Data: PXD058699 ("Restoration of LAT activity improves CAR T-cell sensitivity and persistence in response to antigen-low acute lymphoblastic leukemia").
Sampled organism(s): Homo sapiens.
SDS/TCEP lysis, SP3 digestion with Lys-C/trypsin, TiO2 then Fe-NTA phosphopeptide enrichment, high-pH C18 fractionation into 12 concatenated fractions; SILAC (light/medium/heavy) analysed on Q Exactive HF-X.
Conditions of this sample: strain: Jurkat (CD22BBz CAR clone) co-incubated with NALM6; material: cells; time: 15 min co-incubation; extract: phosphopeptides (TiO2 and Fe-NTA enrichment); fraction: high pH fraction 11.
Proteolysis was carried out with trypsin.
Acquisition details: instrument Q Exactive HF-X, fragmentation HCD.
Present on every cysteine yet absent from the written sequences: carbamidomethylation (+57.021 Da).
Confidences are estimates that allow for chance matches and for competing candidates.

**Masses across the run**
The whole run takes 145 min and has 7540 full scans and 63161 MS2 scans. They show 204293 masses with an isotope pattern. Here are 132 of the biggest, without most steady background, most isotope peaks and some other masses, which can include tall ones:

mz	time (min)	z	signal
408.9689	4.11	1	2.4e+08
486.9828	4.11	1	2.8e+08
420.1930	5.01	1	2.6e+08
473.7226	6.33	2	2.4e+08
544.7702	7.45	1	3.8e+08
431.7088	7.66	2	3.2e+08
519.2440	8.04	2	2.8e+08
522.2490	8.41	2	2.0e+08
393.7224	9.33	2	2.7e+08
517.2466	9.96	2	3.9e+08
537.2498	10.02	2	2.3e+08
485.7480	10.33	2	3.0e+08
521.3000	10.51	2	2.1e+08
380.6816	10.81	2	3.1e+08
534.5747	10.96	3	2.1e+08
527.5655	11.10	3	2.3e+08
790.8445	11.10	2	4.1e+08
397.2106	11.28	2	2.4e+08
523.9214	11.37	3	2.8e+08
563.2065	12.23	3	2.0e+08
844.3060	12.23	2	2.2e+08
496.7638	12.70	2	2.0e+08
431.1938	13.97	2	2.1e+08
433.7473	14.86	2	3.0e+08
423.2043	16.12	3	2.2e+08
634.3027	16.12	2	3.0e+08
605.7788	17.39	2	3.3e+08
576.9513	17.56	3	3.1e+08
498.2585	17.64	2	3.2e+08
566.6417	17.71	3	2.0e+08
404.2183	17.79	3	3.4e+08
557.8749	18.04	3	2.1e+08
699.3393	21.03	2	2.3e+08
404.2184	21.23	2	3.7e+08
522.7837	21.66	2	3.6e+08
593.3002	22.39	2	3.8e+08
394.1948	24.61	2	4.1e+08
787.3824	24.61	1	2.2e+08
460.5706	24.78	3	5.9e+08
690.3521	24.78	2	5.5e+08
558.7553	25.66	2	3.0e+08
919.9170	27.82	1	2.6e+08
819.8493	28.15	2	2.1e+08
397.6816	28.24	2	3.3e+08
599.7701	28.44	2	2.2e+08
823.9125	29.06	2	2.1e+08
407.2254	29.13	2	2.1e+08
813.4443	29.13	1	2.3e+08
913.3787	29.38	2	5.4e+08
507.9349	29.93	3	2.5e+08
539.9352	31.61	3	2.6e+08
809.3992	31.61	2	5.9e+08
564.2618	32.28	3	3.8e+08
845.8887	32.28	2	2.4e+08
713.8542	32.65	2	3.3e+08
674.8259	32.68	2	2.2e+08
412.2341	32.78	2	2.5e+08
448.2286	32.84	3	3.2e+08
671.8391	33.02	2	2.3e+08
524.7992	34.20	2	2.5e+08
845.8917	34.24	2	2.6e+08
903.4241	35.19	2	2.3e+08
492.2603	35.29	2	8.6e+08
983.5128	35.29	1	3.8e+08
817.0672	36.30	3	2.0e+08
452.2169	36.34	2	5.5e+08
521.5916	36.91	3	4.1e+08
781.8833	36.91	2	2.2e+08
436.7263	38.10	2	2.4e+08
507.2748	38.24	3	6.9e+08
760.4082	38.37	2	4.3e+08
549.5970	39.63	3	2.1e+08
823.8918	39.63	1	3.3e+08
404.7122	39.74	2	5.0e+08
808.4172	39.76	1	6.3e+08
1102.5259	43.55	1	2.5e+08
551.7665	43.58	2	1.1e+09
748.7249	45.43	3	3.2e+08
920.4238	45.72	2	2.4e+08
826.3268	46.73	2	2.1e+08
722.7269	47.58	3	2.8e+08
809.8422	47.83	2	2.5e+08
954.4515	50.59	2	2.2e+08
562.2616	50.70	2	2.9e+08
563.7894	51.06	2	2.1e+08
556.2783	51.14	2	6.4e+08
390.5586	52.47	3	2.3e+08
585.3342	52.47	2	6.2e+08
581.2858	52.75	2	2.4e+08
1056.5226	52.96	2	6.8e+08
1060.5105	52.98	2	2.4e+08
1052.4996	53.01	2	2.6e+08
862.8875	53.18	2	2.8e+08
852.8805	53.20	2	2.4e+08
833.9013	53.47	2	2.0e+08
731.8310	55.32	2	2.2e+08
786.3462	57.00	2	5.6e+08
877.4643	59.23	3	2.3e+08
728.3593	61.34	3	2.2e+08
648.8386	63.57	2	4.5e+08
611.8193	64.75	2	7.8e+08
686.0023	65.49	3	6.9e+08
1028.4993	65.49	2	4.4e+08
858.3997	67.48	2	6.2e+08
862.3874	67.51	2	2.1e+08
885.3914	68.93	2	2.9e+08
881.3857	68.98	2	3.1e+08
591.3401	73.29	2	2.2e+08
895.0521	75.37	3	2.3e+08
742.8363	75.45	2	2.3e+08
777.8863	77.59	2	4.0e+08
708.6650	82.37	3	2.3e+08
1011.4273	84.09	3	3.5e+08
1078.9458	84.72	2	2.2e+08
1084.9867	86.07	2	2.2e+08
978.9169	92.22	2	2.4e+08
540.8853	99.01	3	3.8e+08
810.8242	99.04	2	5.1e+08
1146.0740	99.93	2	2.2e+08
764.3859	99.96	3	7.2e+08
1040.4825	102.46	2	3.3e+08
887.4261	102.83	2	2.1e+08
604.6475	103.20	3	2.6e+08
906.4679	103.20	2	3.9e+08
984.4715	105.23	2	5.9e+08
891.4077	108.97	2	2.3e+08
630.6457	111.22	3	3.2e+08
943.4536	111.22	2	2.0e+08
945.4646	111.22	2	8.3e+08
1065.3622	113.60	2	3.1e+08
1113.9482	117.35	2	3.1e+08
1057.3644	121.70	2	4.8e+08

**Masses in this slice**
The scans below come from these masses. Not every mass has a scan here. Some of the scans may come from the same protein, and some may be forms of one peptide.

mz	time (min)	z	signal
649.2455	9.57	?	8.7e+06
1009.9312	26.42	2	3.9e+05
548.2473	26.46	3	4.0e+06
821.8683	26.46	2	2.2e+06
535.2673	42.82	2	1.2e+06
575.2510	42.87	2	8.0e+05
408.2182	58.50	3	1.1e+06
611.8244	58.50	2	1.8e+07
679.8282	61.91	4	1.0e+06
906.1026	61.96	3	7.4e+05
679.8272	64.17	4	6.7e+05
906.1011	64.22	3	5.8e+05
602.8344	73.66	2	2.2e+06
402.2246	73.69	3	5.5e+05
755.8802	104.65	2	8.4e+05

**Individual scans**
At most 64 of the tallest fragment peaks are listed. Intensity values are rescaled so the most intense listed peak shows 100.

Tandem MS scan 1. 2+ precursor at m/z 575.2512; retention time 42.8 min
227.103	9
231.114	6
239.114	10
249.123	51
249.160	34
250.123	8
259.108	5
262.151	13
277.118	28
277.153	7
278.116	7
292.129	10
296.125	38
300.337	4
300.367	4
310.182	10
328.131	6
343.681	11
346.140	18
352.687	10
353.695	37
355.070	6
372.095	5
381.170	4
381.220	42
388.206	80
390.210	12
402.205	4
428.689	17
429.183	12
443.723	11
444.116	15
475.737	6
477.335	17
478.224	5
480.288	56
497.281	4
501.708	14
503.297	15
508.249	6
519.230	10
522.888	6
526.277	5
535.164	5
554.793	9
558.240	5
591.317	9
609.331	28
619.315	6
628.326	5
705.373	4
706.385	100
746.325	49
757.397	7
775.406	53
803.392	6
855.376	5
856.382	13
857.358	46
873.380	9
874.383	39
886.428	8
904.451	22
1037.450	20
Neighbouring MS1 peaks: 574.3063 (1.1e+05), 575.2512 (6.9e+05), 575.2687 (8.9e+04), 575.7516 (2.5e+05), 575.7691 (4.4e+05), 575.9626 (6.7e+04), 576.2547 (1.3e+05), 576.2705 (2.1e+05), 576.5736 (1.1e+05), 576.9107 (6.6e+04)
Possible peptides:
1. FES(ph)PEVAER(+6) - firm, 99%
Peak assignments: 227.103 (int(PE)), 249.123 (a2), 259.108 (b2-H2O), 277.118 (b2), 310.182 (y2), 346.140 (b3-H3PO4), 353.695 (y6²⁺), 381.220 (y3), 388.206 (y7-H3PO4²⁺), 444.116 (b3), 480.288 (y4), 591.317 (y5-H2O), 609.331 (y5), 706.385 (y6), 775.406 (y7-H3PO4), 855.376 (y7-H2O), 873.380 (y7), 904.451 (y8-H3PO4)

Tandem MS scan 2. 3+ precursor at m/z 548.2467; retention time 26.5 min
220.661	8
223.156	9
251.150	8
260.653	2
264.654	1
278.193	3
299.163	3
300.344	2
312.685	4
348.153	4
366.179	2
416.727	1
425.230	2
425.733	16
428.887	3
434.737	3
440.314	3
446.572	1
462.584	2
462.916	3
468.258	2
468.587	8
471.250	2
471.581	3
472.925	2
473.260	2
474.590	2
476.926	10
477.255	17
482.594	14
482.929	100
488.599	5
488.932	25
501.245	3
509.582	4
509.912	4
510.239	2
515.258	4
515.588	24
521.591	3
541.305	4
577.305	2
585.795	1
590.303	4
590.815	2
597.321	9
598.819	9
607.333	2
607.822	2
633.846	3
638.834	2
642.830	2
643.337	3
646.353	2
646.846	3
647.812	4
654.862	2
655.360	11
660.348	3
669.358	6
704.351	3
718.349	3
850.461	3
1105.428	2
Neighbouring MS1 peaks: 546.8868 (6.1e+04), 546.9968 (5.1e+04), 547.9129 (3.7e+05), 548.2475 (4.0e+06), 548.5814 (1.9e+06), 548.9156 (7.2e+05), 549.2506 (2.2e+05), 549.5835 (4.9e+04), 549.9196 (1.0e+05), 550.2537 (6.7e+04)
Possible peptides:
1. HLDR(+6)S(ph)PES(ph)DR(+6)PR(+6) - firm, 99%
Peak assignments: 220.661 (y3²⁺), 223.156 (a2), 251.150 (b2), 264.654 (b4²⁺), 278.193 (y2), 299.163 (b5-H3PO4²⁺), 312.685 (y5-H3PO4²⁺), 348.153 (b5²⁺), 366.179 (b3), 425.733 (y7-H3PO4²⁺), 440.314 (y3), 515.588 (prec-H3PO4³⁺), 597.321 (b5-H3PO4), 647.812 (y10-H3PO4²⁺), 704.351 (y11-H3PO4²⁺), 850.461 (y7-H3PO4)

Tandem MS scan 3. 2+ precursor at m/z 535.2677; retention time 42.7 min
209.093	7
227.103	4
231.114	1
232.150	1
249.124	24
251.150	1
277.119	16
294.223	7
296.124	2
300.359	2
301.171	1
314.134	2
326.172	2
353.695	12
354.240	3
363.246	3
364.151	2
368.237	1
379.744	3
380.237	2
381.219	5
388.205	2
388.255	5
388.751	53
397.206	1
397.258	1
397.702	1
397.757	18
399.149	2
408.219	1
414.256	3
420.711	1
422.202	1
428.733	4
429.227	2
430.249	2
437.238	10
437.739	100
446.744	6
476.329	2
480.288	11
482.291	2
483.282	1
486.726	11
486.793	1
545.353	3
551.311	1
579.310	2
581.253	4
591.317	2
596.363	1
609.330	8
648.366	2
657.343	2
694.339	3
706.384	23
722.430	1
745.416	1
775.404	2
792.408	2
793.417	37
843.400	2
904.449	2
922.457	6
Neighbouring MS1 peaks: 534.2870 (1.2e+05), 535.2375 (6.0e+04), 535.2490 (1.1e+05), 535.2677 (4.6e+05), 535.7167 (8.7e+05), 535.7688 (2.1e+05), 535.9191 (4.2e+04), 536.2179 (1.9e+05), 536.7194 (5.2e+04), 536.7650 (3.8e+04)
Against scan 1, this peptide measures about 79.97 Da lighter. Recurring here: that scan's b2, y3, y4, y5, y6 and y6²⁺. Moved by the same mass: that scan's b3 to 364.151, y7 to 793.417.
Possible peptides:
1. FESPEVAER(+6) - firm, 99%
Peak assignments: 249.124 (a2), 277.119 (b2), 296.124 (int(ESP-H2O)), 314.134 (int(ESP)), 326.172 (int(PEV)), 353.695 (y6²⁺), 364.151 (b3), 381.219 (y3), 388.205 (y7-H2O²⁺), 397.206 (int(PEVA)), 480.288 (y4), 591.317 (y5-H2O), 609.330 (y5), 706.384 (y6), 775.404 (y7-H2O), 793.417 (y7), 904.449 (y8-H2O), 922.457 (y8)

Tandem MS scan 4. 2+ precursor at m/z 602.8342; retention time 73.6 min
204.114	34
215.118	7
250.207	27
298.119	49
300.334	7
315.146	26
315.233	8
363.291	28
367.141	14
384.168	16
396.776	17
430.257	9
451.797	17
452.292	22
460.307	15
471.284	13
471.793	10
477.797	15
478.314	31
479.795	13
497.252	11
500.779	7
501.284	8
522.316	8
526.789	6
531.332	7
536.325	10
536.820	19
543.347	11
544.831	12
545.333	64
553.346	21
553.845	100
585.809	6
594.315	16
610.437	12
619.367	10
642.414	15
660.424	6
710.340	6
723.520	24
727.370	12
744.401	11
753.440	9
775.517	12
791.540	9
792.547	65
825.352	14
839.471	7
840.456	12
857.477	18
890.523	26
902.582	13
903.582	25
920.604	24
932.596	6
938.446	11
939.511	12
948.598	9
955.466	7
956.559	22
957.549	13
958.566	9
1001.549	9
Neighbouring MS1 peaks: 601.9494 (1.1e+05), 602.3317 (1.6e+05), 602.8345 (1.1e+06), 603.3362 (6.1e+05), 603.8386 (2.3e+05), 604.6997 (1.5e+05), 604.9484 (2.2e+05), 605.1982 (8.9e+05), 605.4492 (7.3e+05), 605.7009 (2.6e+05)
Possible peptides:
1. WQS(ph)LK(+4)DLVK(+4) - firm, 99%
Peak assignments: 250.207 (y2), 298.119 (b2-NH3), 315.146 (b2), 363.291 (y3), 384.168 (b3-H3PO4), 396.776 (y7-H3PO4²⁺), 460.307 (y4-H2O), 478.314 (y4), 497.252 (b4-H3PO4), 501.284 (y8-NH3²⁺), 553.845 (prec-H3PO4²⁺), 594.315 (prec-NH3²⁺), 610.437 (y5), 723.520 (y6), 744.401 (b6-H3PO4), 792.547 (y7-H3PO4), 825.352 (b6-NH3), 857.477 (b7-H3PO4), 890.523 (y7), 920.604 (y8-H3PO4), 938.446 (b7-NH3), 955.466 (b7), 956.559 (b8-H3PO4), 1001.549 (y8-NH3)

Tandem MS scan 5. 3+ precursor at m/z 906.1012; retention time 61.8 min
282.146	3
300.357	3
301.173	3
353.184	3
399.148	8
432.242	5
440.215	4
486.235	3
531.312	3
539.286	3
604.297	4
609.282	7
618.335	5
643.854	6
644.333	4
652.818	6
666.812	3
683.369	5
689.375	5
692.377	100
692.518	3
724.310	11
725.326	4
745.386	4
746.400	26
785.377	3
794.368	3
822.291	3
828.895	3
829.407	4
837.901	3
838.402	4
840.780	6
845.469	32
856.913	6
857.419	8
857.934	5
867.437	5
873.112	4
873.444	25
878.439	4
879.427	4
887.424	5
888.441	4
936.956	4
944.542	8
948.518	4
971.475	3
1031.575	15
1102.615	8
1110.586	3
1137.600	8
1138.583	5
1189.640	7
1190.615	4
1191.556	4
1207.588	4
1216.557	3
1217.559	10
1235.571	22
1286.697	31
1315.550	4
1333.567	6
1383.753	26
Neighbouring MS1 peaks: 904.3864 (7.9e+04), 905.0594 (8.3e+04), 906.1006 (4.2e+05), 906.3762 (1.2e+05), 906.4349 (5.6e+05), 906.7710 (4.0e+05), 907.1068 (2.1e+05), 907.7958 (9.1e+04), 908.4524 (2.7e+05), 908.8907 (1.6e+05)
Possible peptides:
1. S(ph)R(+6)S(ph)PLDK(+4)DTYPPSASVVGASVGGHR(+6) - firm, 99%
Peak assignments: 282.146 (int(PPS)), 301.173 (y2-NH3), 353.184 (int(PPSA)), 399.148 (b3-H3PO4), 432.242 (y4), 440.215 (int(PPSAS)), 486.235 (b8-H3PO4²⁺), 531.312 (y5), 539.286 (int(PPSASV)), 609.282 (b5-H3PO4), 618.335 (y6), 643.854 (y14²⁺), 666.812 (b11-H3PO4²⁺), 683.369 (y15-H2O²⁺), 689.375 (y7), 692.377 (y15²⁺), 724.310 (b6-H3PO4), 746.400 (y8), 794.368 (b14-H3PO4²⁺), 822.291 (b6), 837.901 (b15-H3PO4²⁺), 838.402 (b15-H3PO4²⁺ isotope), 845.469 (y9), 873.444 (prec-H3PO4³⁺), 887.424 (b16-H3PO4²⁺), 936.956 (b17-H3PO4²⁺), 944.542 (y10), 971.475 (b8-H3PO4), 1031.575 (y11), 1102.615 (y12), 1110.586 (y22²⁺), 1189.640 (y13), 1191.556 (b23-NH3²⁺), 1235.571 (b10-H3PO4), 1286.697 (y14), 1315.550 (b10-H2O), 1333.567 (b10), 1383.753 (y15)

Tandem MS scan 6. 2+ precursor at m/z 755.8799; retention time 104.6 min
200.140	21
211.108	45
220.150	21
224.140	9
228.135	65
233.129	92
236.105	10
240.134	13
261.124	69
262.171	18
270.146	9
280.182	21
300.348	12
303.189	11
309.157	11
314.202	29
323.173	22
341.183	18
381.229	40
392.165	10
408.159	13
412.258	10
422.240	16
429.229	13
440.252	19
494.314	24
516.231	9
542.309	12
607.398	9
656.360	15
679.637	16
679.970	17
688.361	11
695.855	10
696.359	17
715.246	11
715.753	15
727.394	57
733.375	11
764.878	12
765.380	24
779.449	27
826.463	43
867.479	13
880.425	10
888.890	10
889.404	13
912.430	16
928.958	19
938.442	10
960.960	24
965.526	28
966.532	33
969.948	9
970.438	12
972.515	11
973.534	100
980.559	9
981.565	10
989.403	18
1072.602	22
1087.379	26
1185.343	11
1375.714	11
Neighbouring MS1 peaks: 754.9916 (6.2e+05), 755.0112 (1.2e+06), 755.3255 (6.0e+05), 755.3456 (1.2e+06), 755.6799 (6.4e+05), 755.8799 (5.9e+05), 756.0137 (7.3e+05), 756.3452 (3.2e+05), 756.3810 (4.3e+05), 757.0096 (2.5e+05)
Possible peptides:
1. LGS(ph)TVFVANLDYK(+4) - good, 85%
2. LGST(ph)VFVANLDYK(+4) - speculative, 15%
The fragments leave the site open.
Peak assignments (top candidate): 240.134 (b3-H3PO4), 314.202 (y2), 341.183 (b4-H3PO4), 429.229 (y3), 440.252 (b5-H3PO4), 542.309 (y4), 656.360 (y5), 727.394 (y6), 826.463 (y7), 973.534 (y8), 1072.602 (y9)

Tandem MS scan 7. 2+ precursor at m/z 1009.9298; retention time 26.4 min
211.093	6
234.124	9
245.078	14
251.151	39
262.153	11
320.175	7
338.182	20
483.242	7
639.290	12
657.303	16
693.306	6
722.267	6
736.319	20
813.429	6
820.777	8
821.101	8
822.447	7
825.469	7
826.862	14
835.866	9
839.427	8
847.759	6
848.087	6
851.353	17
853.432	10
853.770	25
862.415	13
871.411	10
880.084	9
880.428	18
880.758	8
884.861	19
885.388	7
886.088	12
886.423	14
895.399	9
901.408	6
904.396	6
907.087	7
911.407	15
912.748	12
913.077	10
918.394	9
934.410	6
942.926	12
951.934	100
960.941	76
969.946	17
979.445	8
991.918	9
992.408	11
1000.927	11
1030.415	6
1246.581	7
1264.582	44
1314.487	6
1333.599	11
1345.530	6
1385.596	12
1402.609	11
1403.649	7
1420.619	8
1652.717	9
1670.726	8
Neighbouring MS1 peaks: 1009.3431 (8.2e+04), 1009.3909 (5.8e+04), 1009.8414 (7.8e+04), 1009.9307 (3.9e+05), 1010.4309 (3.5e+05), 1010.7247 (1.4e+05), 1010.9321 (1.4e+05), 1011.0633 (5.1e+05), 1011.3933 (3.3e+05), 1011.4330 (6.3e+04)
Possible peptides:
1. LHSYS(ph)SPSTKN(deam)SSGGGESR - fair, 75%
Peak assignments: 251.151 (b2), 262.153 (y2), 320.175 (b3-H2O), 338.182 (b3), 483.242 (b4-H2O), 657.303 (b6-H3PO4), 736.319 (y8), 835.866 (y17-H3PO4²⁺), 851.353 (y9), 884.861 (y17²⁺), 904.396 (y18-H3PO4²⁺), 960.941 (prec-H3PO4²⁺), 979.445 (y10), 1000.927 (prec-H2O²⁺), 1246.581 (y13-H2O), 1264.582 (y13), 1333.599 (y14-H2O), 1420.619 (y15-H3PO4), 1670.726 (y17-H3PO4)

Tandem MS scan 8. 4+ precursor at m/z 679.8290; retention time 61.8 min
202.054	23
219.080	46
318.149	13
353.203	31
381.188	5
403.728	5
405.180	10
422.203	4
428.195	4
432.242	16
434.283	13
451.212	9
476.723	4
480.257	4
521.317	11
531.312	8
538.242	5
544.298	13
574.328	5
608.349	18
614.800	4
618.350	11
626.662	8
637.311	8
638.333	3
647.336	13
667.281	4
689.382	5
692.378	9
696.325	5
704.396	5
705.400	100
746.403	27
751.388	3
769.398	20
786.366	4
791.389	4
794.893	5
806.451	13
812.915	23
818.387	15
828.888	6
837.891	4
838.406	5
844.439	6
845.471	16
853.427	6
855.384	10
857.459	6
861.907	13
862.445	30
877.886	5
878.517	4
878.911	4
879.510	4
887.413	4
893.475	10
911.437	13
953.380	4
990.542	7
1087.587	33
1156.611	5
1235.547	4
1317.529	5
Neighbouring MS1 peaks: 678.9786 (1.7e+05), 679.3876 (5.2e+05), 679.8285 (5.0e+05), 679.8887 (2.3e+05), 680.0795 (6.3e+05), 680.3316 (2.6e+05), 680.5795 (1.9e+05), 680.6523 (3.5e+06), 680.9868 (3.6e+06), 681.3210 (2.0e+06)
Possible peptides:
1. S(ph)R(+6)S(ph)PLDK(+4)DTYPPSASVVGASVGGHR(+6) - speculative, 30%
2. SR(+6)S(ph)PLDK(+4)DT(ph)YPPSASVVGASVGGHR(+6) - speculative, 25%
3. SR(+6)S(ph)PLDK(+4)DTY(ph)PPSASVVGASVGGHR(+6) - speculative, 15%
4. S(ph)R(+6)SPLDK(+4)DT(ph)YPPSASVVGASVGGHR(+6) - speculative, 10%
The fragments leave the site open.
Peak assignments (top candidate): 432.242 (y4), 531.312 (y5), 618.350 (y6), 667.281 (b10²⁺), 689.382 (y7), 692.378 (y15²⁺), 746.403 (y8), 837.891 (b15-H3PO4²⁺), 845.471 (y9), 877.886 (b15-H2O²⁺)

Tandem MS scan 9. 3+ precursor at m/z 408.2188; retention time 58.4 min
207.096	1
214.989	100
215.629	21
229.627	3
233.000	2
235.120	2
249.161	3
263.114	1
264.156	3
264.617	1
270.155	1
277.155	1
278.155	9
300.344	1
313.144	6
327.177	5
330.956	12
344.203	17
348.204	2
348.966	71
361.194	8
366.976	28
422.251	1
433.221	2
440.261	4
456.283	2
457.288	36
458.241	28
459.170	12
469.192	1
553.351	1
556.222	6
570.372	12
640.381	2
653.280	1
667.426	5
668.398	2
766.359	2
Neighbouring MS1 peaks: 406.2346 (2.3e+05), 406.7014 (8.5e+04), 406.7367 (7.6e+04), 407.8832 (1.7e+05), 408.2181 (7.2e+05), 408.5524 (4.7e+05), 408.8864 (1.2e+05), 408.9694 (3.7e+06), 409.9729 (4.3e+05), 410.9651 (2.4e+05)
Possible peptides:
1. DR(+6)T(ph)PPLLYR(+6) - firm, 99%
Peak assignments: 229.627 (b4-H3PO4²⁺), 278.155 (b2), 327.177 (y2-NH3), 344.203 (y2), 361.194 (b3-H3PO4), 440.261 (y3-NH3), 457.288 (y3), 458.241 (b4-H3PO4), 459.170 (b3), 553.351 (y4-NH3), 556.222 (b4), 570.372 (y4), 653.280 (b5), 667.426 (y5), 766.359 (b6)

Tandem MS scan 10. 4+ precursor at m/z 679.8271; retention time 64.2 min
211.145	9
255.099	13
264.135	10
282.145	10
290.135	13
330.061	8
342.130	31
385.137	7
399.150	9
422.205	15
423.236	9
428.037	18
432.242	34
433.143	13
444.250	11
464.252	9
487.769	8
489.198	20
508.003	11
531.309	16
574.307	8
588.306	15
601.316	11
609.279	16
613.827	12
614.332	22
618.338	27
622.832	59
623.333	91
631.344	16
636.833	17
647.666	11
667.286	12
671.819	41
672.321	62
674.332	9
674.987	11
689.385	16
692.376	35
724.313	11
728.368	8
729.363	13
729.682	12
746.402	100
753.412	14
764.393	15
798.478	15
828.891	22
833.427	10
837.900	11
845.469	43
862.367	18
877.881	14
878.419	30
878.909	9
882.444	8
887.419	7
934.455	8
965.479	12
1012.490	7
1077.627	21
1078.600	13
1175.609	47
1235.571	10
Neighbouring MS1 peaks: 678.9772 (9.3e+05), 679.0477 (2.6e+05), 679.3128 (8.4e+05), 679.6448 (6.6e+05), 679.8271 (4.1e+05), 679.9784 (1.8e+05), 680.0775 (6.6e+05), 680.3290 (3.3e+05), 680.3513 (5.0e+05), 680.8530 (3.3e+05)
The same neutral mass as scan 5, at another charge, but 2 min later. Recurring here: scan 5's y4, y5, y6, y7, y8, y9 and y15²⁺.
Possible peptides:
1. S(ph)R(+6)S(ph)PLDK(+4)DTYPPSASVVGASVGGHR(+6) - firm, 98%
Peak assignments: 264.135 (int(PPS-H2O)), 282.145 (int(PPS)), 399.150 (b3-H3PO4), 423.236 (y9²⁺), 432.242 (y4), 464.252 (y10-NH3²⁺), 531.309 (y5), 588.306 (y18³⁺), 601.316 (y6-NH3), 609.279 (b5-H3PO4), 618.338 (y6), 667.286 (b10²⁺), 689.385 (y7), 692.376 (y15²⁺), 724.313 (b6-H3PO4), 729.363 (y8-NH3), 746.402 (y8), 837.900 (b15-H3PO4²⁺), 845.469 (y9), 877.881 (b15-H2O²⁺), 887.419 (b16-H3PO4²⁺), 965.479 (b18-H3PO4²⁺), 1235.571 (b10-H3PO4)

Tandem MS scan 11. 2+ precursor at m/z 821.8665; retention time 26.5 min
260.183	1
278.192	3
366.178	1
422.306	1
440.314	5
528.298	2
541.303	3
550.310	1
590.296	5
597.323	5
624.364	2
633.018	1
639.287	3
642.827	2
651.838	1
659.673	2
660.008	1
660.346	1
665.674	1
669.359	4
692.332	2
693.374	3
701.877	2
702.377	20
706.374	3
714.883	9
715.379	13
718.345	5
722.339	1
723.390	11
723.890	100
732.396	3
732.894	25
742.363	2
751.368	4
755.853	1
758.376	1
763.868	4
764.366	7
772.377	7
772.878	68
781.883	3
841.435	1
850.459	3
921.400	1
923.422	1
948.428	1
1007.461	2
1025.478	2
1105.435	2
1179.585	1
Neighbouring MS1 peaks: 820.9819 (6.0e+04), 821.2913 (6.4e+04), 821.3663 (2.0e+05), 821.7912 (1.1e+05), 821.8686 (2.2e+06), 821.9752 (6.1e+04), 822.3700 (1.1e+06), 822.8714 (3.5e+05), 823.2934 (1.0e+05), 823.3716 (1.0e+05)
The same neutral mass as scan 2, in a different charge state and at about the same time. Shared peaks include that scan's b3, y2 and y3.
Possible peptides:
1. HLDR(+6)S(ph)PES(ph)DR(+6)PR(+6) - good, 85%
Peak assignments: 260.183 (y2-H2O), 278.192 (y2), 366.178 (b3), 422.306 (y3-H2O), 440.314 (y3), 528.298 (b4), 590.296 (y9-H3PO4²⁺), 597.323 (b5-H3PO4), 624.364 (y5-H3PO4), 639.287 (y9²⁺), 722.339 (y5), 772.878 (prec-H3PO4²⁺), 850.459 (y7-H3PO4), 921.400 (b7), 948.428 (y7), 1105.435 (b9-H3PO4), 1179.585 (y9-H3PO4)

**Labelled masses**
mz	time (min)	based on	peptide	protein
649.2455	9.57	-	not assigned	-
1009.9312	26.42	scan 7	LHSYS(ph)SPSTKN(deam)SSGGGESR (uncertain)	RBM15, if the peptide is right
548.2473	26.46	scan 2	HLDR(+6)S(ph)PES(ph)DR(+6)PR(+6)	RBM15
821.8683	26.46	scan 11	HLDR(+6)S(ph)PES(ph)DR(+6)PR(+6)	RBM15
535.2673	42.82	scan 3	FESPEVAER(+6)	HNRNPM
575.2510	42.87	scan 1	FES(ph)PEVAER(+6)	HNRNPM
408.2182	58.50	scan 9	DR(+6)T(ph)PPLLYR(+6)	RBM15
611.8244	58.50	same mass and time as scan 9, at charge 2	DR(+6)T(ph)PPLLYR(+6)	RBM15
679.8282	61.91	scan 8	S(ph)R(+6)S(ph)PLDK(+4)DTYPPSASVVGASVGGHR(+6) (only a guess)	RBM15, if the peptide is right
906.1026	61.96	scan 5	S(ph)R(+6)S(ph)PLDK(+4)DTYPPSASVVGASVGGHR(+6)	RBM15
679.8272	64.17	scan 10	S(ph)R(+6)S(ph)PLDK(+4)DTYPPSASVVGASVGGHR(+6)	RBM15
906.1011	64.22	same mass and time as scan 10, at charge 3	S(ph)R(+6)S(ph)PLDK(+4)DTYPPSASVVGASVGGHR(+6)	RBM15
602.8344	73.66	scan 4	WQS(ph)LK(+4)DLVK(+4)	HNRNPM
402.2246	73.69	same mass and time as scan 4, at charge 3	WQS(ph)LK(+4)DLVK(+4)	HNRNPM
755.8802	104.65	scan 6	LGS(ph)TVFVANLDYK(+4) (site uncertain)	HNRNPM

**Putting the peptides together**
- Scans 1, 3, 4 and 6: 3 peptides of Heterogeneous nuclear ribonucleoprotein M (HNRNPM, P52272). These scans cover residues 84-92, 202-214 and 699-707 of its 730 residues.
- Scans 2, 5, 9, 10 and 11: 3 peptides of RNA-binding protein 15 (RBM15, Q96T37). These scans cover residues 257-281, 566-574 and 652-663 of its 977 residues. Scans 7 and 8 may belong here too.